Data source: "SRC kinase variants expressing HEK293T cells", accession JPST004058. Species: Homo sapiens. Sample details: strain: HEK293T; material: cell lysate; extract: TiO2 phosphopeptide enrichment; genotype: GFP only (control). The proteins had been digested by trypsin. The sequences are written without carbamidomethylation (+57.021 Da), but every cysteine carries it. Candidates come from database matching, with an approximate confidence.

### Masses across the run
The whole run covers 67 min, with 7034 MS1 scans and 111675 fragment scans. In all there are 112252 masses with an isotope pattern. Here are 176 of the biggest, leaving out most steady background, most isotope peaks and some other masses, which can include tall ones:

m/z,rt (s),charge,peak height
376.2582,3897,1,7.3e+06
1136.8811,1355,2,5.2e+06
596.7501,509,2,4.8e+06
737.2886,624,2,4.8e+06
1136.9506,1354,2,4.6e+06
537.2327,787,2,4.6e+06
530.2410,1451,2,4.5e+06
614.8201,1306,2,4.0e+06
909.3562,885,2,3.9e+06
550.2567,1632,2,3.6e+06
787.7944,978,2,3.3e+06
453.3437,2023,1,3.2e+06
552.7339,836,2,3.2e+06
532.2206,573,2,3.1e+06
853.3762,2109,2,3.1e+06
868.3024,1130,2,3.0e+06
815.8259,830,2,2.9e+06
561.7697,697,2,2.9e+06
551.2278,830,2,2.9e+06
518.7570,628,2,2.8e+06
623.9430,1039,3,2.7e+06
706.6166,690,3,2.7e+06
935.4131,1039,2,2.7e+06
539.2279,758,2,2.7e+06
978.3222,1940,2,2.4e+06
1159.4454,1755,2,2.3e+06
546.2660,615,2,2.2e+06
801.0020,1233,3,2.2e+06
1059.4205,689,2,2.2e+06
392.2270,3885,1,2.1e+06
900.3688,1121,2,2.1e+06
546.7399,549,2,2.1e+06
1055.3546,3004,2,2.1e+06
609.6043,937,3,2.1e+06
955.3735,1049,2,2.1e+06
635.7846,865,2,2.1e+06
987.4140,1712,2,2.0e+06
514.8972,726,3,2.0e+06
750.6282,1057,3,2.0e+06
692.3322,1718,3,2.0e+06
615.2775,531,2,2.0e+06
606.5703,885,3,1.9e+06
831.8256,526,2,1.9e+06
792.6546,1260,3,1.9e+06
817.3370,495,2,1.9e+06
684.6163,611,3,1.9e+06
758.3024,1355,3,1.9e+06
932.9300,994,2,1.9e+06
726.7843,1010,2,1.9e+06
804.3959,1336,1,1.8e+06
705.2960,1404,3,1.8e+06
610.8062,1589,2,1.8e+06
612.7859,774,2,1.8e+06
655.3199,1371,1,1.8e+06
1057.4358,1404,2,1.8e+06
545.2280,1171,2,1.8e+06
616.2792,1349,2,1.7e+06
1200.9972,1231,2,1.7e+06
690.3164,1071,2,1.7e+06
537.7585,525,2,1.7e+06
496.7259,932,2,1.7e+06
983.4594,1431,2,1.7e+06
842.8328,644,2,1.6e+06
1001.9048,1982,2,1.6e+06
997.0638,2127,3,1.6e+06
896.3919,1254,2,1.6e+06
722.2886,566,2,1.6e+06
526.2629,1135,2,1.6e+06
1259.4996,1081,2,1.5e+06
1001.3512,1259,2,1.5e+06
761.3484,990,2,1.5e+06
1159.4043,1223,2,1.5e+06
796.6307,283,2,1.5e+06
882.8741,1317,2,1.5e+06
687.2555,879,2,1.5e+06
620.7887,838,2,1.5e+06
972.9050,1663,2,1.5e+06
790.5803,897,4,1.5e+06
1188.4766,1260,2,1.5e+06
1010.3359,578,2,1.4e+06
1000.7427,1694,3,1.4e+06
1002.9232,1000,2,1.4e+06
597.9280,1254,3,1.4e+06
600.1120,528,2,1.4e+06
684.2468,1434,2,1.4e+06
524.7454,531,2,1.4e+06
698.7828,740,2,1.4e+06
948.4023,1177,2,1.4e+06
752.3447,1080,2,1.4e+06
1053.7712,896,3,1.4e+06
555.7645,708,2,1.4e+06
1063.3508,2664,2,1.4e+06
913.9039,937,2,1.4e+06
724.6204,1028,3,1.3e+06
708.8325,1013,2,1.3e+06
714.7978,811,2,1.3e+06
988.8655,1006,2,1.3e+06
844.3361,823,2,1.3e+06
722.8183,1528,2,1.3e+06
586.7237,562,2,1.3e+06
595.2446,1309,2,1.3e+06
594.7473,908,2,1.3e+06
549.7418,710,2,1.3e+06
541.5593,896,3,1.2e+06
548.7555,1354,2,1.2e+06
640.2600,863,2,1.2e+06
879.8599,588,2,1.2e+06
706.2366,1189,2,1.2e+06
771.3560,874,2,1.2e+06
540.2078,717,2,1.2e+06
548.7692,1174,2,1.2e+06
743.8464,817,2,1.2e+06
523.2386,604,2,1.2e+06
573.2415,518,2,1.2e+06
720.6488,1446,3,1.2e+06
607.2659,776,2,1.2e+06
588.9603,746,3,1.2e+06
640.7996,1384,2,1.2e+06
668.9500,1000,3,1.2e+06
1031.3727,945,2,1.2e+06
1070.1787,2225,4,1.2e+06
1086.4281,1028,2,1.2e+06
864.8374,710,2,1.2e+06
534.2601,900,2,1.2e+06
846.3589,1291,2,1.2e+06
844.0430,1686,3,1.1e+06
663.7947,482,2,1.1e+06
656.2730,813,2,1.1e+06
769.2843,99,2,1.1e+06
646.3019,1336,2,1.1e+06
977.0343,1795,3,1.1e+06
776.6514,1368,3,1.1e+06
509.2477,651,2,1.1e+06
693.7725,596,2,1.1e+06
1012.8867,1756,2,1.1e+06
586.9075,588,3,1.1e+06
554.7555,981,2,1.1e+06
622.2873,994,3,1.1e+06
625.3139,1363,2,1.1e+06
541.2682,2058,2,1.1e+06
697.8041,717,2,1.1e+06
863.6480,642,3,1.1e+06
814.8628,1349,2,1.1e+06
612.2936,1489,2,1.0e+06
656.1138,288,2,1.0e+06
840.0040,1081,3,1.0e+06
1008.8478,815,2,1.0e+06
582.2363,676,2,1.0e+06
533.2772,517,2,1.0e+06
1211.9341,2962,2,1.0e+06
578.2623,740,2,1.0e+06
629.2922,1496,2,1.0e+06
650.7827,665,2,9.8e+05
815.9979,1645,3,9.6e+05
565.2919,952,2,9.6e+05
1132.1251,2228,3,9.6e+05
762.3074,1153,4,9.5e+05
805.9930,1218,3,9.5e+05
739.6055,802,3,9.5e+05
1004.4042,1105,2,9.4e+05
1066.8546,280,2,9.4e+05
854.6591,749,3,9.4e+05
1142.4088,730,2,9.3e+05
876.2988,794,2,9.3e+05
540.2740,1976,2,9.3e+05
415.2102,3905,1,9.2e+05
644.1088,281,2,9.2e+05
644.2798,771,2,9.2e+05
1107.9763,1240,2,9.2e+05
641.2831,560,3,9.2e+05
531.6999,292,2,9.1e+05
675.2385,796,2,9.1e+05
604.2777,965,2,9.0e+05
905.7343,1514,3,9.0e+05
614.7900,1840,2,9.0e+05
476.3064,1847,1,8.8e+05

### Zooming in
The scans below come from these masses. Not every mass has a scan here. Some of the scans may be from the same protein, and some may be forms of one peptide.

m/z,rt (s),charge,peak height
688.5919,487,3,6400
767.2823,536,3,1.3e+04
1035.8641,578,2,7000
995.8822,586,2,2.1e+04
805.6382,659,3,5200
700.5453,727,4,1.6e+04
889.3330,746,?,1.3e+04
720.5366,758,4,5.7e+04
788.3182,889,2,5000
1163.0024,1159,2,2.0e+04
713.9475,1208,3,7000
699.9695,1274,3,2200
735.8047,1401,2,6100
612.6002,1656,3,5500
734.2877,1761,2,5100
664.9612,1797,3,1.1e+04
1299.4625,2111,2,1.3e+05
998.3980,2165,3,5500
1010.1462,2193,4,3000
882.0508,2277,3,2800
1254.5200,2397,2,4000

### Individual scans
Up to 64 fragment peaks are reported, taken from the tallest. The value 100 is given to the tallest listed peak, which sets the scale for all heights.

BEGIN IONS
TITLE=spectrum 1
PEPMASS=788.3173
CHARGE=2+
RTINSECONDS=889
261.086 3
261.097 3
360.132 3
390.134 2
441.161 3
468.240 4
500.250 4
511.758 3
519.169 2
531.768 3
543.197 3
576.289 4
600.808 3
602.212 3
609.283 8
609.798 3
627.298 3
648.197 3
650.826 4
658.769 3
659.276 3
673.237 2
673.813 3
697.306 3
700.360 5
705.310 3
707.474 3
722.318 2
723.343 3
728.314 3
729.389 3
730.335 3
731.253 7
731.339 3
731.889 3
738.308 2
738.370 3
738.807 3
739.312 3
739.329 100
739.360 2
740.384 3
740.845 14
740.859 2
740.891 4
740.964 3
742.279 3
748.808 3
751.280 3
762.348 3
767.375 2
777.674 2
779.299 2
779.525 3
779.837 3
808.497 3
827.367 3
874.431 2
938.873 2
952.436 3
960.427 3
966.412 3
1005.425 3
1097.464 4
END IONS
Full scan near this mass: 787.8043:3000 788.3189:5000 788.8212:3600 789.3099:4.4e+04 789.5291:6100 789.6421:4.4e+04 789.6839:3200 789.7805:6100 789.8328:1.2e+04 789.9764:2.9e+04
What each peak is:
| m/z | ion |
|---|---|
| 827.367 | y6 |
| 261.086 | b2 +ME |
| 390.134 | b3 +E |
| 519.169 | b4 +E |
| 729.389 | y6-H3PO4 |
| 609.283 | y10-H3PO4++ |
| 673.813 | y11-H3PO4++ |
| 602.212 | b5-H2O |
| 731.253 | b6-H2O |
| 739.329 | prec-H3PO4++ |
| 779.299 | prec-H2O++ |
Sequences that fit:
#1 MEEETEVRES[Phospho]EK 0.90

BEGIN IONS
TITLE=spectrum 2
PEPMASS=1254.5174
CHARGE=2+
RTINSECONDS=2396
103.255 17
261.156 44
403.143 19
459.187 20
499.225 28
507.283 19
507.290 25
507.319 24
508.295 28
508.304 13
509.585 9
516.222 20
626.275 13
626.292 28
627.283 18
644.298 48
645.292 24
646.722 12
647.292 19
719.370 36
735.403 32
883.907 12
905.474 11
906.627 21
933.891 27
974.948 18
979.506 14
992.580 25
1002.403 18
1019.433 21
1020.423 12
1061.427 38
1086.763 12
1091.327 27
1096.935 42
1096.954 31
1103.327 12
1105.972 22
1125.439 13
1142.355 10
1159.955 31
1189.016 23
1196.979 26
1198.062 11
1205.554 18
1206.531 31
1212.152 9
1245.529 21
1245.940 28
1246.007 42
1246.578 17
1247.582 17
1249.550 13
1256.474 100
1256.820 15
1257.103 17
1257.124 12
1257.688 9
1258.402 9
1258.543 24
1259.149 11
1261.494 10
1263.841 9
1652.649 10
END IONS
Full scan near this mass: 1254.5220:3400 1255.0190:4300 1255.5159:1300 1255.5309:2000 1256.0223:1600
What each peak is:
| m/z | ion |
|---|---|
| 261.156 | y2 +NK |
| 507.290 | y4 +FV |
| 735.403 | y6 +EV |
| 1261.494 | y10 |
| 1652.649 | y13 +YDL |
| 1061.427 | y17++ |
| 1096.954 | y18++ +A |
| 516.222 | b5 |
| 644.298 | b6 +Q |
| 1019.433 | b9 +PDY |
| 883.907 | y15-H3PO4++ |
| 626.275 | b6-H2O |
| 1002.403 | b9-NH3 |
| 1205.554 | prec-H3PO4++ |
| 1245.529 | prec-H2O++ |
| 1246.007 | prec-NH3++ |
Sequences that fit:
#1 SLDAEQPDYDLDS[Phospho]EDEVFVNK 0.99

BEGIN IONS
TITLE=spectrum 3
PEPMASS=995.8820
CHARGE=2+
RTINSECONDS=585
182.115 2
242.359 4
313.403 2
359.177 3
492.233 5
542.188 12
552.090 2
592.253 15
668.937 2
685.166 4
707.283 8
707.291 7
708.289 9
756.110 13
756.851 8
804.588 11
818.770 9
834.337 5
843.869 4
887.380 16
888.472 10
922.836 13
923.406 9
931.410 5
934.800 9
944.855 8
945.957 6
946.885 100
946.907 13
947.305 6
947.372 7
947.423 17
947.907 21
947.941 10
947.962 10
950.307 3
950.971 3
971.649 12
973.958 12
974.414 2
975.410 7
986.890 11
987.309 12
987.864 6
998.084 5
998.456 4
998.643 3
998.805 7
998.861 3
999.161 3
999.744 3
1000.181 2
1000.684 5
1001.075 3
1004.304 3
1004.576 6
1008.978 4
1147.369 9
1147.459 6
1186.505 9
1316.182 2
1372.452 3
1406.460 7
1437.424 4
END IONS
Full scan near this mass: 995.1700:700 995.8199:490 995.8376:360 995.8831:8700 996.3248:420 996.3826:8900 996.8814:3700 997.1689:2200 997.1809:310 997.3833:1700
What each peak is:
| m/z | ion |
|---|---|
| 592.253 | y5 |
| 707.283 | y6 +D |
| 1147.369 | y10 |
| 931.410 | b8 |
| 922.836 | b16++ |
| 1186.505 | b11-H3PO4 |
| 946.885 | prec-H3PO4++ |
| 986.890 | prec-H2O++ |
Sequences that fit:
#1 RSDVQEESEGS[Phospho]DTDDNK 0.85
#2 anything else 0.15

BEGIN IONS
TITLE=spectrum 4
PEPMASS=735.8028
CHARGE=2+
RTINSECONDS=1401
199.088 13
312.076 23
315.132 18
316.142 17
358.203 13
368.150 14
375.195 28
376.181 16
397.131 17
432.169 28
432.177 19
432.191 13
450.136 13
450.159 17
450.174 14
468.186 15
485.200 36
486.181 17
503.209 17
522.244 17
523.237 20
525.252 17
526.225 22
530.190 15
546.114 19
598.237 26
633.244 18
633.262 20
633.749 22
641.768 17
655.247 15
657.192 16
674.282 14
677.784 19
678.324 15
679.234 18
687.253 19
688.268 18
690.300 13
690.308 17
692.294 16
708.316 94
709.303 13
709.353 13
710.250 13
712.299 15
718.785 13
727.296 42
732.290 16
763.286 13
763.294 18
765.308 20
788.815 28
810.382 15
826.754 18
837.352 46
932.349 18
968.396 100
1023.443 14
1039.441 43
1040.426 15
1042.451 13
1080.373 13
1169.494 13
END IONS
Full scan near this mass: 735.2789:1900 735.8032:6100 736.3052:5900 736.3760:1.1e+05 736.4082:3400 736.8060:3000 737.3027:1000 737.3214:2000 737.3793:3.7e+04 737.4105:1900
What each peak is:
| m/z | ion |
|---|---|
| 375.195 | y3 +NNK |
| 522.244 | y4 +M[Oxidation] |
| 708.316 | y5 +W |
| 837.352 | y6 +E |
| 968.396 | y7 +M |
| 1039.441 | y8 +A |
| 641.768 | y10++ +NE |
| 692.294 | y11++ +T |
| 432.169 | b4 |
| 503.209 | b5 +A |
| 763.294 | b7 +ME |
| 633.244 | y10-NH3++ |
| 485.200 | b5-H2O |
| 486.181 | b5-NH3 |
| 932.349 | b8-NH3 |
| 727.296 | prec-NH3++ |
| 315.132 | internal NEA |
| 633.749 | y10-NH3++ isotope |
Sequences that fit:
#1 STNEAMEWM[Oxidation]NNK 0.99

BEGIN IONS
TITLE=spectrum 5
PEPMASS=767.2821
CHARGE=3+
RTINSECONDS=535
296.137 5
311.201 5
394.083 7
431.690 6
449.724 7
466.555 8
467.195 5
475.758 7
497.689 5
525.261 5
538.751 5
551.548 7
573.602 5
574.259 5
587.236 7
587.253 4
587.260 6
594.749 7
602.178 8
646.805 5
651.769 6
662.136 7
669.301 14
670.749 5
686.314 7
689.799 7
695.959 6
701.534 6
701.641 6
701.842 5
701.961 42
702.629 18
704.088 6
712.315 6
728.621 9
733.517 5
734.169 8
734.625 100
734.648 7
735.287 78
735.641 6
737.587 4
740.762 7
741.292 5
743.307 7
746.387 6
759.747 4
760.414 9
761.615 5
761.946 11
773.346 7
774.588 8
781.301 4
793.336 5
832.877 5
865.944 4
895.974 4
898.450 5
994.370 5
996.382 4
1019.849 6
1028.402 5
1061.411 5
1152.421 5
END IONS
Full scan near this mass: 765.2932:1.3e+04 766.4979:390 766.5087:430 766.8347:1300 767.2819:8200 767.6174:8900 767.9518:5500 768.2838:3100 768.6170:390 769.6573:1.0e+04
What each peak is:
| m/z | ion |
|---|---|
| 686.314 | y6 |
| 773.346 | y7 +S |
| 587.253 | y11++ |
| 670.749 | y12++ +S[Phospho] |
| 793.336 | b6 |
| 1019.849 | b17++ |
| 431.690 | b7-H3PO4++ |
| 734.625 | prec-H3PO4+++ |
| 761.615 | prec-NH3+++ |
| 296.137 | internal GHT |
| 761.946 | prec-NH3+++ isotope |
Sequences that fit:
#1 RRPESS[Phospho]S[Phospho]S[Phospho]PESSSGHTEDK 0.20
#2 RRPES[Phospho]SS[Phospho]S[Phospho]PESSSGHTEDK 0.20
#3 anything else 0.60

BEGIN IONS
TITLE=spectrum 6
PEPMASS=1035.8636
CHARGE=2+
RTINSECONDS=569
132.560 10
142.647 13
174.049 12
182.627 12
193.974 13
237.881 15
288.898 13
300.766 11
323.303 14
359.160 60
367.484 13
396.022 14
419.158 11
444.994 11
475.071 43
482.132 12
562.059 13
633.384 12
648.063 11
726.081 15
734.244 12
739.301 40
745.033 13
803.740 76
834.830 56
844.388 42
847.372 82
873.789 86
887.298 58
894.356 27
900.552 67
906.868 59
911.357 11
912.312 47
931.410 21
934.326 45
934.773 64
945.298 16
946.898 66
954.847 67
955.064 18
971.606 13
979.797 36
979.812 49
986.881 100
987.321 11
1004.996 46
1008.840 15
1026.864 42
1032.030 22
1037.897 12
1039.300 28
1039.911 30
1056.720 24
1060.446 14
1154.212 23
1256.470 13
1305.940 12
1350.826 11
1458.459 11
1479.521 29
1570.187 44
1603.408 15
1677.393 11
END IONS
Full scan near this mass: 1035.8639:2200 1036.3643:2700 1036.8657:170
What each peak is:
| m/z | ion |
|---|---|
| 844.388 | b7 |
| 931.410 | b8 +S |
| 1060.446 | b9 +E |
| 359.160 | y3-NH3 |
| 986.881 | prec-H3PO4++ |
| 1026.864 | prec-H2O++ |
Sequences that fit:
#1 RSDVQEESEGS[Phospho]DT[Phospho]DDNK 0.60
#2 anything else 0.40

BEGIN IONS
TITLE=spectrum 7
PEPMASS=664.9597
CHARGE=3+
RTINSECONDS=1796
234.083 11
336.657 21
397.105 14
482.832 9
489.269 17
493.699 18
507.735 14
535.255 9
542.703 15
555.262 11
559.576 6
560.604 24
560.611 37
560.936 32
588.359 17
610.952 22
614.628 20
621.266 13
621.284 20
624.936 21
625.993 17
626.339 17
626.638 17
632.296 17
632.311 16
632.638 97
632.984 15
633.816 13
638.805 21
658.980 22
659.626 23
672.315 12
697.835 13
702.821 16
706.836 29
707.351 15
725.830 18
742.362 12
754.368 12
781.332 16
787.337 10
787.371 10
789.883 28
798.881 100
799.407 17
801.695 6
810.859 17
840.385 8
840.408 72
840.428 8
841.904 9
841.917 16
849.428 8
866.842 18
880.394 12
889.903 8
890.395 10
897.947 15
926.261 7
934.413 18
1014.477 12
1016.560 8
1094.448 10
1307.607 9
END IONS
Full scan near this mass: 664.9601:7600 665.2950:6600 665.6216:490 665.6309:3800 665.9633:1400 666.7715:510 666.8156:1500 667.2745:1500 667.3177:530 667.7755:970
What each peak is:
| m/z | ion |
|---|---|
| 535.255 | y4 |
| 672.315 | y5 +H |
| 336.657 | y5++ |
| 787.337 | y6 +D |
| 1014.477 | y8 +NI |
| 507.735 | y8++ |
| 706.836 | y12++ |
| 798.881 | y14++ +PS |
| 397.105 | b3 +SQT[Phospho] |
| 555.262 | y9-H2O++ |
| 697.835 | y12-H2O++ |
| 789.883 | y14-H2O++ |
| 840.408 | y15-H3PO4++ |
| 880.394 | y15-H2O++ |
| 810.859 | b15-H3PO4++ |
| 632.311 | prec-H3PO4+++ |
Sequences that fit:
#1 SQT[Phospho]PSPSTLNIDHMEQK 0.60
#2 SQTPS[Phospho]PSTLNIDHMEQK 0.15
#3 S[Phospho]QTPSPSTLNIDHMEQK 0.05
#4 anything else 0.20

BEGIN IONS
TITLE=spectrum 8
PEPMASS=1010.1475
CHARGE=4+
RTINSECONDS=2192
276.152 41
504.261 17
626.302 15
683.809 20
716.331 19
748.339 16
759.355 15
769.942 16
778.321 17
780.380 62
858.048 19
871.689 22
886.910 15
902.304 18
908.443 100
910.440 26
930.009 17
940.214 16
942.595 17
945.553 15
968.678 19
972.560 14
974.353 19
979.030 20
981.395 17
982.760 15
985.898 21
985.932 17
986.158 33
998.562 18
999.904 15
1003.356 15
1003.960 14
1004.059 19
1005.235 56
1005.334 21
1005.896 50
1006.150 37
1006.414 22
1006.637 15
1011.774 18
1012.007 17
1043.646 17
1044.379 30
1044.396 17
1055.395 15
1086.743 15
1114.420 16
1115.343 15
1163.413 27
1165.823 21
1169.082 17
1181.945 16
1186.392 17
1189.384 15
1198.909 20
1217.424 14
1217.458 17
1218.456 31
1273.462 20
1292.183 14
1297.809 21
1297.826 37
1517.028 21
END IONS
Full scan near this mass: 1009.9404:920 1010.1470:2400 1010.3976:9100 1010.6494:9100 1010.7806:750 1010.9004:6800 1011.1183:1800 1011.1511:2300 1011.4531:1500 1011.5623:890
What each peak is:
| m/z | ion |
|---|---|
| 276.152 | y2 +EK |
| 780.380 | y6 |
| 908.443 | y7 +Q |
| 504.261 | y8++ +V |
| 1044.379 | b18++ |
| 1163.413 | b20++ +S[Phospho]A |
| 1198.909 | b21++ +A |
| 930.009 | b24+++ +FED |
| 1086.743 | b28+++ |
| 1297.826 | b33+++ |
| 1114.420 | b20-H3PO4++ |
| 1005.896 | prec-NH3++++ |
| 1006.150 | prec-NH3++++ isotope |
Sequences that fit:
#1 RSDVQEES[Phospho]EGSDTDDNKDS[Phospho]AAFEDNEVQDEFLEK 0.20
#2 RSDVQEES[Phospho]EGS[Phospho]DTDDNKDSAAFEDNEVQDEFLEK 0.15
#3 RSDVQEESEGS[Phospho]DTDDNKDS[Phospho]AAFEDNEVQDEFLEK 0.15
#4 RS[Phospho]DVQEES[Phospho]EGSDTDDNKDSAAFEDNEVQDEFLEK 0.10
#5 anything else 0.40

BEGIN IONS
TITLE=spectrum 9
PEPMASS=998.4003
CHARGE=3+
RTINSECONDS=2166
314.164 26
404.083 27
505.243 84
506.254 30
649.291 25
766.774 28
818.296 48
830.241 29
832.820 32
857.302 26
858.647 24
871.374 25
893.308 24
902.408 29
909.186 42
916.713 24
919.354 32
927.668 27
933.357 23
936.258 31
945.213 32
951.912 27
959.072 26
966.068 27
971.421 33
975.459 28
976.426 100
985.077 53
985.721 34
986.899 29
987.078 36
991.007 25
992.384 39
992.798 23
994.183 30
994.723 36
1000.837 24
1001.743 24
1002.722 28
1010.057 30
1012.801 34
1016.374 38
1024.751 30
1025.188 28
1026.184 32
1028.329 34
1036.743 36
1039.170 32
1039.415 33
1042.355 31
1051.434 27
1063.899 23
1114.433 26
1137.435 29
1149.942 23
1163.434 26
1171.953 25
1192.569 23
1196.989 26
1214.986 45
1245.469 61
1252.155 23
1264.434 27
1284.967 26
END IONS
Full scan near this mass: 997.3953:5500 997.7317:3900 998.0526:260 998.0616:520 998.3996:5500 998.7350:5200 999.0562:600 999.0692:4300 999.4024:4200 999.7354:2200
What each peak is:
| m/z | ion |
|---|---|
| 505.243 | y4 |
| 902.408 | y7 +SFY |
| 818.296 | b14++ |
| 1163.434 | b20++ |
| 1171.953 | y20-NH3++ |
| 1214.986 | y21-H2O++ |
| 1284.967 | b22-NH3++ |
| 992.384 | prec-H2O+++ |
Sequences that fit:
#1 KCEESDSES[Phospho]PATFSTEEPSFYPCTK 0.30
#2 KCEESDSESPATFST[Phospho]EEPSFYPCTK 0.05
#3 KCEES[Phospho]DSESPATFSTEEPSFYPCTK 0.05
#4 KCEESDS[Phospho]ESPATFSTEEPSFYPCTK 0.05
#5 anything else 0.55

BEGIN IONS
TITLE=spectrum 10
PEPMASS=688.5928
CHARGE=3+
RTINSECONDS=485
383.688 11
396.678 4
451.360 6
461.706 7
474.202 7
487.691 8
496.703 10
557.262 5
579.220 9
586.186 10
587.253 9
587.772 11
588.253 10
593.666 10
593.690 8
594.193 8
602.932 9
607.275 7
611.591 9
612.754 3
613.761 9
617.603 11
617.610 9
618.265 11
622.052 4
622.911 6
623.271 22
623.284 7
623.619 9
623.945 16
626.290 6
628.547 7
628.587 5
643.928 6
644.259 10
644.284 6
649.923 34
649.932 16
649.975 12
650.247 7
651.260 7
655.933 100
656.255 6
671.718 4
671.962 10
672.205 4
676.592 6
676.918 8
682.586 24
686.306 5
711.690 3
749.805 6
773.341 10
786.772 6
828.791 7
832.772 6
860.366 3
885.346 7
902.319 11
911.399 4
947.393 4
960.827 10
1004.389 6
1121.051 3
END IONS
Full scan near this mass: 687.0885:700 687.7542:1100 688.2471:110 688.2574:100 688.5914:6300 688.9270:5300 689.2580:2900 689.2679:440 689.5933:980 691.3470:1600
What each peak is:
| m/z | ion |
|---|---|
| 686.306 | y6 |
| 773.341 | y7 +S |
| 860.366 | y8 +S |
| 947.393 | y9 +S |
| 474.202 | y9++ |
| 587.253 | y11++ +PE |
| 557.262 | b5 |
| 786.772 | b14++ |
| 832.772 | y15-NH3++ |
| 626.290 | b6-H3PO4 |
| 593.690 | b10-H2O++ |
| 594.193 | b10-NH3++ |
| 828.791 | b15-NH3++ |
| 655.933 | prec-H3PO4+++ |
| 682.586 | prec-H2O+++ |
Sequences that fit:
#1 RPESSS[Phospho]S[Phospho]PESSSGHTEDK 0.80
#2 RPES[Phospho]SSS[Phospho]PESSSGHTEDK 0.05
#3 RPESS[Phospho]SS[Phospho]PESSSGHTEDK 0.05

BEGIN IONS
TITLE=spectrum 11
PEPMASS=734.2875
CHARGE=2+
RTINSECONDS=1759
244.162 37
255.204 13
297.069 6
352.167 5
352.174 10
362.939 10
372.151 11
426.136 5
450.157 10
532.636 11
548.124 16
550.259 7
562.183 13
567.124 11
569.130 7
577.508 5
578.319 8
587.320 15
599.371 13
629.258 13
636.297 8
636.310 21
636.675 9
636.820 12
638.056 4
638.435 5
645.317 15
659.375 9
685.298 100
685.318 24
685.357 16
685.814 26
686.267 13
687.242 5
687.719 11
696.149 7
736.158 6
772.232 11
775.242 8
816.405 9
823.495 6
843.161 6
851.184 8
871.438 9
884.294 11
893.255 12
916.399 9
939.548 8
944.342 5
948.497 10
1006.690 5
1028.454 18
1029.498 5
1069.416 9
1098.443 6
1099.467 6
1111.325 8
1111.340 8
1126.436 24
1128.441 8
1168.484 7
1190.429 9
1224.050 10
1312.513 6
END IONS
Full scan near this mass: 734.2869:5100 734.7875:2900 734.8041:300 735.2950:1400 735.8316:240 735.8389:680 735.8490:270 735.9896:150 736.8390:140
What each peak is:
| m/z | ion |
|---|---|
| 244.162 | y2 +PK |
| 599.371 | y5 +LEI |
| 548.124 | b4 |
| 1111.325 | b9 |
| 1069.416 | y9-H2O |
| 450.157 | b4-H3PO4 |
| 851.184 | b7-H2O |
| 884.294 | b8-H3PO4 |
| 1126.436 | b10-H3PO4 |
| 685.298 | prec-H3PO4++ |
Sequences that fit:
#1 RGS[Phospho]S[Phospho]PGS[Phospho]LEIPK 0.70
#2 anything else 0.30

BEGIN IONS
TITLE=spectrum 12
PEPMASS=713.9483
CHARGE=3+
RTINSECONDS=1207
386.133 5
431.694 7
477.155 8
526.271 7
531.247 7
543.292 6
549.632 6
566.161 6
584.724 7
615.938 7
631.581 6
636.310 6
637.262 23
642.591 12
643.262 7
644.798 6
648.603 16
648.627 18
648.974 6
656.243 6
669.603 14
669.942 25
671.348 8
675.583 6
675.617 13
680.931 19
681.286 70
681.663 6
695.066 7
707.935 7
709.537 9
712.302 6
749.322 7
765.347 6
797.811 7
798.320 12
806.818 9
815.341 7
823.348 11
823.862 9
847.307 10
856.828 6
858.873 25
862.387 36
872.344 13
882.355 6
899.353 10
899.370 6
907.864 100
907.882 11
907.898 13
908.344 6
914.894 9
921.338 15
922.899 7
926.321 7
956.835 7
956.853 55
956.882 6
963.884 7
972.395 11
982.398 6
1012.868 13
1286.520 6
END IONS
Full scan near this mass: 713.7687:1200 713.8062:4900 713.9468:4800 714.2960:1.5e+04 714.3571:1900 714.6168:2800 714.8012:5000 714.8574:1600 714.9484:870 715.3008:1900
What each peak is:
| m/z | ion |
|---|---|
| 921.338 | y14++ |
| 956.853 | y15++ +A |
| 671.348 | b6 |
| 806.818 | y13-H3PO4++ |
| 847.307 | y13-NH3++ |
| 872.344 | y14-H3PO4++ |
| 907.864 | y15-H3PO4++ |
| 681.286 | prec-H3PO4+++ |
| 707.935 | prec-H2O+++ |
Sequences that fit:
#1 VQAMQIS[Phospho]S[Phospho]EKEEDDNEK 0.90

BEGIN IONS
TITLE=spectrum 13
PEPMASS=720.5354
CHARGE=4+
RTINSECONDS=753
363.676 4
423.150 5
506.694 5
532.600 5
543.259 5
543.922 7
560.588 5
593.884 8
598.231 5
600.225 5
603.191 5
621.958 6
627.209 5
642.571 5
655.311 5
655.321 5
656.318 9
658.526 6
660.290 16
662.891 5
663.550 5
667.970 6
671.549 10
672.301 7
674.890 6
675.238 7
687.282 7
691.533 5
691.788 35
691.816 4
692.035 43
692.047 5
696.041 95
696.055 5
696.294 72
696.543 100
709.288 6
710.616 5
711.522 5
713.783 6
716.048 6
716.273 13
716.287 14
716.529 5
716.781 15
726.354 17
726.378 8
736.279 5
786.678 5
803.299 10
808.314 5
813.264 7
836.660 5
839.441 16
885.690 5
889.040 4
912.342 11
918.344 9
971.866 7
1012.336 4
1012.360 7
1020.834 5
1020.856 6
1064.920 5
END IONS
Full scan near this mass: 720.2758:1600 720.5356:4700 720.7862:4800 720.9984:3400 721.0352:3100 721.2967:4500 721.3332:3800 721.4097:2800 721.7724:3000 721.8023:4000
What each peak is:
| m/z | ion |
|---|---|
| 655.311 | y5 |
| 726.354 | y6 +A |
| 363.676 | y6++ |
| 839.441 | y7 +I |
| 660.290 | y17+++ |
| 1020.856 | b18++ |
| 1064.920 | y18-NH3++ |
| 803.299 | b8-H3PO4 |
| 971.866 | b18-H3PO4++ |
| 1012.336 | b18-NH3++ |
| 696.041 | prec-H3PO4++++ |
| 716.273 | prec-NH3++++ |
| 696.294 | prec-H3PO4++++ isotope |
| 696.543 | prec-H3PO4++++ 2nd isotope |
| 716.529 | prec-NH3++++ isotope |
Sequences that fit:
#1 KSDGACDS[Phospho]PSSDKENSS[Phospho]QIAQDHQK 0.10
#2 KSDGACDS[Phospho]PS[Phospho]SDKENSSQIAQDHQK 0.10
#3 KSDGACDS[Phospho]PSSDKENS[Phospho]SQIAQDHQK 0.10
#4 KSDGACDS[Phospho]PSS[Phospho]DKENSSQIAQDHQK 0.10
#5 anything else 0.60

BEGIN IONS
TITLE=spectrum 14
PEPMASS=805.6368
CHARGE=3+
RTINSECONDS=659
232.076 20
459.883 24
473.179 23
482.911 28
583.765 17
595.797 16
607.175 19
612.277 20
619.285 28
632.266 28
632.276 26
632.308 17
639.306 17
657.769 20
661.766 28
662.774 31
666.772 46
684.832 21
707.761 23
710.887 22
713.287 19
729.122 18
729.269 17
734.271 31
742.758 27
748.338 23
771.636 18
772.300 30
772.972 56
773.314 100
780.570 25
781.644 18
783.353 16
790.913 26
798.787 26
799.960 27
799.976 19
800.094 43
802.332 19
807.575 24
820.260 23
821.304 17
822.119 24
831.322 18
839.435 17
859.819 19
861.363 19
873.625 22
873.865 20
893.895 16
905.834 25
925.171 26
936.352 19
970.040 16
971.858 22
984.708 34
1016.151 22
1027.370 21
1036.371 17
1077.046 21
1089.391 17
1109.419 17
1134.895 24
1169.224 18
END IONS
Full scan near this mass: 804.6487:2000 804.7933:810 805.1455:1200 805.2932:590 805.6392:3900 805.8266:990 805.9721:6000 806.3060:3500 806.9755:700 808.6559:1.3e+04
What each peak is:
| m/z | ion |
|---|---|
| 821.304 | y14++ |
| 936.352 | y16++ +TE |
| 971.858 | y17++ +A |
| 1036.371 | y18++ +E |
| 734.271 | y19+++ +E |
| 473.179 | b4 |
| 1134.895 | b20++ |
| 772.300 | y14-H3PO4++ |
| 1027.370 | y18-H2O++ |
| 1109.419 | y20-H3PO4++ |
| 772.972 | prec-H3PO4+++ |
| 799.960 | prec-NH3+++ |
Sequences that fit:
#1 VDEEATEKKSDGACDS[Phospho]PS[Phospho]SDK 0.45
#2 VDEEATEKKSDGACDS[Phospho]PSS[Phospho]DK 0.25
#3 VDEEATEKKS[Phospho]DGACDS[Phospho]PSSDK 0.10
#4 VDEEATEKKSDGACDSPS[Phospho]S[Phospho]DK 0.05
#5 anything else 0.15

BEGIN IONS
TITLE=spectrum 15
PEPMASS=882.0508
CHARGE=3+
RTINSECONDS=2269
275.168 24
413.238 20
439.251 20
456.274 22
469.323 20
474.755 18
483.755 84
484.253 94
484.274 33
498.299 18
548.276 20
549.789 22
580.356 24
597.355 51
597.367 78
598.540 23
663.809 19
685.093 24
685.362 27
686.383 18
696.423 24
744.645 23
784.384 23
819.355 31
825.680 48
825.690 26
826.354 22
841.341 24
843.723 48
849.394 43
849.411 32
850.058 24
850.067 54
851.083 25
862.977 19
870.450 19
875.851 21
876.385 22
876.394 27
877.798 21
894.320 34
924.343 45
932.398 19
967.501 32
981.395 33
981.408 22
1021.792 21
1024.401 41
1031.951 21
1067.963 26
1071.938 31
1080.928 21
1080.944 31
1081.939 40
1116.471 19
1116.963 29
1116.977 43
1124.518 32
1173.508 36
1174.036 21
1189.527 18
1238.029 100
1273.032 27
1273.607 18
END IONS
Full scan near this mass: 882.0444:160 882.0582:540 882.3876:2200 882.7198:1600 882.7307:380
What each peak is:
| m/z | ion |
|---|---|
| 275.168 | y3 +GAK |
| 685.362 | y7 |
| 483.755 | y10++ +PPS |
| 548.276 | y11++ +E |
| 924.343 | y17++ |
| 1024.401 | y19++ +SL |
| 1080.944 | y20++ +L |
| 1116.471 | y21++ +A |
| 1273.032 | y24++ +AEL |
| 413.238 | b4 |
| 484.274 | b5 +A |
| 597.355 | b6 +L |
| 474.755 | y10-H2O++ |
| 1031.951 | y20-H3PO4++ |
| 1071.938 | y20-H2O++ |
| 849.394 | prec-H3PO4+++ |
| 876.385 | prec-NH3+++ |
| 484.253 | y10++ isotope |
| 1116.977 | y21++ isotope |
Sequences that fit:
#1 VAELALSLS[Phospho]STS[Phospho]DDEPPSSVSHGAK 0.25
#2 VAELALSLSS[Phospho]TS[Phospho]DDEPPSSVSHGAK 0.20
#3 VAELALSLS[Phospho]S[Phospho]TSDDEPPSSVSHGAK 0.15
#4 VAELALSLSST[Phospho]S[Phospho]DDEPPSSVSHGAK 0.10
#5 anything else 0.30

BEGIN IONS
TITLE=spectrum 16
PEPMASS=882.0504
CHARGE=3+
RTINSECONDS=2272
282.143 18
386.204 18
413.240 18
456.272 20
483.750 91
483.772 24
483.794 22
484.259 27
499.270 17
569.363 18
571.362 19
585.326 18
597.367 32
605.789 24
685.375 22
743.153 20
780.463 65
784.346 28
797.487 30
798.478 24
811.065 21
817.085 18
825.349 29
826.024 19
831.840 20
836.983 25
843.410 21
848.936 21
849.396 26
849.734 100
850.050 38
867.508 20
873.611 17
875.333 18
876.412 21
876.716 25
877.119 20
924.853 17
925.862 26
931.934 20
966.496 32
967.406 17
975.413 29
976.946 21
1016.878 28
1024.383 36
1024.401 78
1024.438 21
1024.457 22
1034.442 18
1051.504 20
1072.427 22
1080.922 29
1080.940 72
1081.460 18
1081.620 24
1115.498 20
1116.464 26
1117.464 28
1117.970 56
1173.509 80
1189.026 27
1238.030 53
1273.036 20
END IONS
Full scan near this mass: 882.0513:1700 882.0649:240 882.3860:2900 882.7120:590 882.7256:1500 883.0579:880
What each peak is:
| m/z | ion |
|---|---|
| 499.270 | y5 |
| 685.375 | y7 +SV |
| 966.496 | y10 +PPS |
| 483.750 | y10++ |
| 605.789 | y12++ +DE |
| 1024.401 | y19++ |
| 1080.940 | y20++ +L |
| 1116.464 | y21++ +A |
| 825.349 | y23+++ +EL |
| 1273.036 | y24++ +A |
| 413.240 | b4 |
| 597.367 | b6 +AL |
| 797.487 | b8 +SL |
| 1051.504 | b10 +SS[Phospho] |
| 831.840 | y16-H3PO4++ |
| 975.413 | y19-H3PO4++ |
| 1072.427 | y20-NH3++ |
| 282.143 | b3-H2O |
| 569.363 | a6 |
| 849.396 | prec-H3PO4+++ |
Sequences that fit:
#1 VAELALSLSS[Phospho]TS[Phospho]DDEPPSSVSHGAK 0.35
#2 VAELALSLSS[Phospho]T[Phospho]SDDEPPSSVSHGAK 0.20
#3 VAELALSLSST[Phospho]S[Phospho]DDEPPSSVSHGAK 0.15
#4 VAELALSLS[Phospho]STS[Phospho]DDEPPSSVSHGAK 0.05
#5 anything else 0.25

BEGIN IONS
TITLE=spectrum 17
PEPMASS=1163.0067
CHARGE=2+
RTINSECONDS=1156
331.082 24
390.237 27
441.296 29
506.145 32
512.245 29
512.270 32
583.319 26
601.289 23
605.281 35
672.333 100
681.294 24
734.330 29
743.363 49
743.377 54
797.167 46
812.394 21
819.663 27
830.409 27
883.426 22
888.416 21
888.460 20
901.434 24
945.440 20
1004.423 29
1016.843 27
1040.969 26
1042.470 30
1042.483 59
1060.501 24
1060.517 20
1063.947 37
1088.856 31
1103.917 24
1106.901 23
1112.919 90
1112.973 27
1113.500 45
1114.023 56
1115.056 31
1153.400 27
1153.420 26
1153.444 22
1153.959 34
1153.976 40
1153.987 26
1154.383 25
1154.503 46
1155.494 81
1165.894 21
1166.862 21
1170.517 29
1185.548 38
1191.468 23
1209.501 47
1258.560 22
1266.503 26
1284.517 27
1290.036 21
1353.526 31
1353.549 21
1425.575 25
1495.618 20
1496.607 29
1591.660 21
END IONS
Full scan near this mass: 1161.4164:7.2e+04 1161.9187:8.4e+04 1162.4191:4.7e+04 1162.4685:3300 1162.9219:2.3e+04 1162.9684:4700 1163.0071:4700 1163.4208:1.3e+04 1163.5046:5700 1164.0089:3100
What each peak is: -
Sequences that fit: none found

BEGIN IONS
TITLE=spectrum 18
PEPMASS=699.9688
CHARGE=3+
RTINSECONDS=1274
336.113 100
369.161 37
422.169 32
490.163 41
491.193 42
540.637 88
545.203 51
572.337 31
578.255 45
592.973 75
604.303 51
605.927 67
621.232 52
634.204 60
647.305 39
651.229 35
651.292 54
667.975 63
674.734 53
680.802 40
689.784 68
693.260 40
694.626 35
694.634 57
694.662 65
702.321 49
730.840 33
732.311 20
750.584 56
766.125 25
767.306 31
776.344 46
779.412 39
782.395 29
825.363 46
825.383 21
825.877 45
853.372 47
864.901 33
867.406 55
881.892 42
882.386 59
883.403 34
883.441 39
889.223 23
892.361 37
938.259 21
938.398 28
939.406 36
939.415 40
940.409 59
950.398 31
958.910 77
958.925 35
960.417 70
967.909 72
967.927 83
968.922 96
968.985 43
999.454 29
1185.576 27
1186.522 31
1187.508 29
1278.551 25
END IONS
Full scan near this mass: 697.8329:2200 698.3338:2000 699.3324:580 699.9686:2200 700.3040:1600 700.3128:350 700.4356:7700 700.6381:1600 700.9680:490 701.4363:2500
What each peak is:
| m/z | ion |
|---|---|
| 702.321 | y5 |
| 730.840 | y12++ |
| 853.372 | y15++ +GST |
| 881.892 | y16++ +G |
| 939.406 | y17++ +D |
| 967.909 | y18++ +G |
| 336.113 | b3 +YGD |
| 958.910 | y18-H2O++ |
| 767.306 | b8-H2O |
| 689.784 | b14-H2O++ |
| 882.386 | y16++ isotope |
Sequences that fit:
#1 YGDGGSTFQSTTGHCVHMR 0.90

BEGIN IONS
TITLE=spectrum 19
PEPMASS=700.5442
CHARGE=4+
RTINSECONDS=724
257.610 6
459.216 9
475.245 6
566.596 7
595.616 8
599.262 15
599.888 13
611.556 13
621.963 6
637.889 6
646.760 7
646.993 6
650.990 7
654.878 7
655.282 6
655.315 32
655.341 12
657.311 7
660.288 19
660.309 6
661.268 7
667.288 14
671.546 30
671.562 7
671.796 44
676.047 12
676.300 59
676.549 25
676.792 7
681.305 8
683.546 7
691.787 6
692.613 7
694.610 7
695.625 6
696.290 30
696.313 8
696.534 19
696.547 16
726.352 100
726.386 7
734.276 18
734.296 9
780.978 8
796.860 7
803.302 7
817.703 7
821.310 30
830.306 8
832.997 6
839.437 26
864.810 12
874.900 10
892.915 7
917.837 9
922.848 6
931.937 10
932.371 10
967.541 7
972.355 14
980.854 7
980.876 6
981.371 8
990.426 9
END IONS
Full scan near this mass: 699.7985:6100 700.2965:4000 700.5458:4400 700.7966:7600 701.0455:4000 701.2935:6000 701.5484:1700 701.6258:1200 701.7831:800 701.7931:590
What each peak is:
| m/z | ion |
|---|---|
| 655.315 | y5 |
| 726.352 | y6 +A |
| 839.437 | y7 +I |
| 796.860 | y13++ |
| 660.288 | y17+++ |
| 780.978 | y20+++ +CDS |
| 646.760 | y23++++ +DGA |
| 459.216 | b5 |
| 734.276 | b7 +CD |
| 821.310 | b8 +S |
| 611.556 | b17+++ |
| 980.876 | b18++ +Q |
| 475.245 | y8-H2O++ |
| 803.302 | b8-H2O |
| 972.355 | b18-NH3++ |
| 676.047 | prec-H3PO4++++ |
| 696.290 | prec-NH3++++ |
| 696.534 | prec-NH3++++ isotope |
| 696.547 | prec-NH3++++ isotope |
| 981.371 | b18++ isotope |
Sequences that fit:
#1 KSDGACDSPSSDKENSS[Phospho]QIAQDHQK 0.40
#2 KSDGACDSPSSDKENS[Phospho]SQIAQDHQK 0.30
#3 KSDGACDSPSS[Phospho]DKENSSQIAQDHQK 0.10
#4 KSDGACDSPS[Phospho]SDKENSSQIAQDHQK 0.05
#5 anything else 0.15

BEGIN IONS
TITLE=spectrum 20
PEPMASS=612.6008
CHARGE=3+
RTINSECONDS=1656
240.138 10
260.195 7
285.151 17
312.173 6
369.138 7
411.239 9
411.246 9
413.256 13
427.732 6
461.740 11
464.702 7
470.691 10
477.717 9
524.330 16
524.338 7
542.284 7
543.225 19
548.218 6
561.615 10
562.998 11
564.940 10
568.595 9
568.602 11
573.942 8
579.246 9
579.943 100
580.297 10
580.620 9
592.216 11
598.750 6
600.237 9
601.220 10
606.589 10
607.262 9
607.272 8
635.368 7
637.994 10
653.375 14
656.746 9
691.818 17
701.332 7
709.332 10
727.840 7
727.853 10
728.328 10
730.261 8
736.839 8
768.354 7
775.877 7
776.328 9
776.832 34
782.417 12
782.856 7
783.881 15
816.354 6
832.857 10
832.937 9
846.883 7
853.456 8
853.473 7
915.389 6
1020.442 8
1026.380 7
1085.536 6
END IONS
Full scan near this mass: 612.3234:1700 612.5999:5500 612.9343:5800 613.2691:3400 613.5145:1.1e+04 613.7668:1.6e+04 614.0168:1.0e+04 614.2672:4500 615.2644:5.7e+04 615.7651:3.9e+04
What each peak is:
| m/z | ion |
|---|---|
| 312.173 | y2 +HR |
| 411.246 | y3 +V |
| 524.330 | y4 +L |
| 653.375 | y5 +E |
| 782.417 | y6 +E |
| 853.456 | y7 +A |
| 1020.442 | y8 +S[Phospho] |
| 776.328 | y12++ |
| 832.857 | y13++ +L |
| 285.151 | b3 +GNL |
| 816.354 | b7 |
| 592.216 | b10++ +S[Phospho]AE |
| 656.746 | b11++ +E |
| 635.368 | y5-H2O |
| 461.740 | y8-H3PO4++ |
| 1085.536 | y9-H3PO4 |
| 691.818 | y11-H3PO4++ |
| 783.881 | y13-H3PO4++ |
| 543.225 | b10-H3PO4++ |
| 579.943 | prec-H3PO4+++ |
| 606.589 | prec-H2O+++ |
Sequences that fit:
#1 GNLAHCYS[Phospho]AEELVHR 0.99

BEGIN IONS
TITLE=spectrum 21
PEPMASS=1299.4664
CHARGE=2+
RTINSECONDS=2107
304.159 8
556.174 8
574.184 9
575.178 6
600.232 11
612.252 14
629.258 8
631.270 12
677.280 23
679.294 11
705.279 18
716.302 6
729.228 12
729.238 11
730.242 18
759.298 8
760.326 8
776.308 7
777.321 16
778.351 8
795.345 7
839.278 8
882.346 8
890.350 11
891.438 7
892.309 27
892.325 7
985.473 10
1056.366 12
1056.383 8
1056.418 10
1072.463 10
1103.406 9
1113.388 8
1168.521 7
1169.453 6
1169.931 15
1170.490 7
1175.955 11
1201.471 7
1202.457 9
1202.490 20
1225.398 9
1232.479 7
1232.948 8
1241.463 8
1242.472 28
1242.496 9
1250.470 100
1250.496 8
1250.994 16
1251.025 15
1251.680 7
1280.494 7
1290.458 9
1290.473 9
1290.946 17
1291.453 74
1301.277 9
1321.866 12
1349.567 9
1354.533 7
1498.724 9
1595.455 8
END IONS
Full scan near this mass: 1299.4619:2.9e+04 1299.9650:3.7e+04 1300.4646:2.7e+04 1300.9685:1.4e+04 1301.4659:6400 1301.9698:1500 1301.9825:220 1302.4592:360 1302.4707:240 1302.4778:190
What each peak is:
| m/z | ion |
|---|---|
| 304.159 | y2 +ER |
| 729.238 | y5 +S[Phospho]EE |
| 892.309 | y6 +Y |
| 1595.455 | y11 |
| 705.279 | b6 |
| 776.308 | b7 +A |
| 890.350 | b8 +N |
| 631.270 | y5-H3PO4 |
| 1201.471 | y9-H3PO4 |
| 1103.406 | y17-NH3++ |
| 574.184 | b5-H2O |
| 1072.463 | b10-H3PO4 |
| 677.280 | a6 |
| 1250.470 | prec-H3PO4++ |
| 1290.458 | prec-H2O++ |
| 1290.946 | prec-NH3++ |
Sequences that fit:
#1 EMDESLANLS[Phospho]EDEYYS[Phospho]EEER 0.85
#2 anything else 0.15

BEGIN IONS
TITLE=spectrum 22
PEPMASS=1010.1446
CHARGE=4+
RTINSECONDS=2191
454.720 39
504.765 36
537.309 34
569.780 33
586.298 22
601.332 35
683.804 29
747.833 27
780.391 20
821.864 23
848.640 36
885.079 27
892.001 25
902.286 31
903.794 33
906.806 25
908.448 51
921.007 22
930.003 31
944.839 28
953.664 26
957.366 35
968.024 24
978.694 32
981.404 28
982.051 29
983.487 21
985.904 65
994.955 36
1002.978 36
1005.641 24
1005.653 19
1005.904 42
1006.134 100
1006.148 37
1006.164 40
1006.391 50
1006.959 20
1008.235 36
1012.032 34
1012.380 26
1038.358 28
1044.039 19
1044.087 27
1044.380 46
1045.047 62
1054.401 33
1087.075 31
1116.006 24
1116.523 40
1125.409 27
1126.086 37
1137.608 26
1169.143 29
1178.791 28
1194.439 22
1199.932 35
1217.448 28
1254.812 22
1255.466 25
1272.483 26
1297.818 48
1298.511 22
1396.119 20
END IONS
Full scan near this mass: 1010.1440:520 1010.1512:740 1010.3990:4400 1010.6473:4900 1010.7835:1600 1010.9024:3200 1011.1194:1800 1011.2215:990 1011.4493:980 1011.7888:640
What each peak is:
| m/z | ion |
|---|---|
| 780.391 | y6 |
| 908.448 | y7 +Q |
| 454.720 | y7++ |
| 747.833 | y12++ |
| 586.298 | b5 |
| 1272.483 | b22++ |
| 848.640 | b22+++ |
| 930.003 | b24+++ +ED |
| 968.024 | b25+++ +N |
| 1044.039 | b27+++ +EV |
| 1254.812 | b32+++ |
| 1297.818 | b33+++ +E |
| 1005.641 | prec-H2O++++ |
| 1005.904 | prec-NH3++++ |
| 1006.148 | prec-NH3++++ isotope |
| 1006.391 | prec-NH3++++ 2nd isotope |
| 1044.380 | b27+++ isotope |
Sequences that fit:
#1 RSDVQEES[Phospho]EGS[Phospho]DTDDNKDSAAFEDNEVQDEFLEK 0.15
#2 RSDVQEES[Phospho]EGSDTDDNKDS[Phospho]AAFEDNEVQDEFLEK 0.15
#3 RSDVQEESEGS[Phospho]DTDDNKDS[Phospho]AAFEDNEVQDEFLEK 0.10
#4 RSDVQEES[Phospho]EGSDT[Phospho]DDNKDSAAFEDNEVQDEFLEK 0.05
#5 anything else 0.55

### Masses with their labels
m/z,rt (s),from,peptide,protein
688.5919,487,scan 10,RPESSS[Phospho]S[Phospho]PESSSGHTEDK (site uncertain),HOXA11
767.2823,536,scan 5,RRPESS[Phospho]S[Phospho]S[Phospho]PESSSGHTEDK (only a guess),"HOXA11, if the peptide is right"
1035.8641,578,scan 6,RSDVQEESEGS[Phospho]DT[Phospho]DDNK (uncertain),"BAZ1B, if the peptide is right"
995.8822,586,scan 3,RSDVQEESEGS[Phospho]DTDDNK,BAZ1B
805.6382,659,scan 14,VDEEATEKKSDGACDS[Phospho]PS[Phospho]SDK (site uncertain),BAZ1B
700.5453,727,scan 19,KSDGACDSPSSDKENSS[Phospho]QIAQDHQK (site uncertain),BAZ1B
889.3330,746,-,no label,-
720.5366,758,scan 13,KSDGACDS[Phospho]PSSDKENSS[Phospho]QIAQDHQK (only a guess),"BAZ1B, if the peptide is right"
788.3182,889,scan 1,MEEETEVRES[Phospho]EK,PNN
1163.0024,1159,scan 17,no label,-
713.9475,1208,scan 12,VQAMQIS[Phospho]S[Phospho]EKEEDDNEK,CDV3
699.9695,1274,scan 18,YGDGGSTFQSTTGHCVHMR,HNRNPH1
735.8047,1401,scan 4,STNEAMEWM[Oxidation]NNK,HSPA4
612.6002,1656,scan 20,GNLAHCYS[Phospho]AEELVHR,HOXA11
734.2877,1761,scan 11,RGS[Phospho]S[Phospho]PGS[Phospho]LEIPK (uncertain),"RALGAPA1, if the peptide is right"
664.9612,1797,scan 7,SQT[Phospho]PSPSTLNIDHMEQK (uncertain),"RALGAPA1, if the peptide is right"
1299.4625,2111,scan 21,EMDESLANLS[Phospho]EDEYYS[Phospho]EEER,KDM1A
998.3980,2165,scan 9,KCEESDSES[Phospho]PATFSTEEPSFYPCTK (only a guess),"ZNF644, if the peptide is right"
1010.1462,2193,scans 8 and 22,RSDVQEES[Phospho]EGSDTDDNKDS[Phospho]AAFEDNEVQDEFLEK (only a guess),"BAZ1B, if the peptide is right"
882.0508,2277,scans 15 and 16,VAELALSLSS[Phospho]TS[Phospho]DDEPPSSVSHGAK (only a guess),"CMTR1, if the peptide is right"
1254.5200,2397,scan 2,SLDAEQPDYDLDS[Phospho]EDEVFVNK,EPC1

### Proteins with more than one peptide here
- Scans 3, 14 and 19: 3 peptides of Tyrosine-protein kinase BAZ1B (BAZ1B, Q9UIG0). These scans cover residues 143-175 and 698-714 of its 1483 residues. Scans 6, 8, 13 and 22 may belong here too.
- Scans 10 and 20: 2 peptides of Homeobox protein Hox-A11 (HOXA11, P31270). These scans cover residues 77-91 and 215-232 of its 313 residues. Scan 5 may belong here too.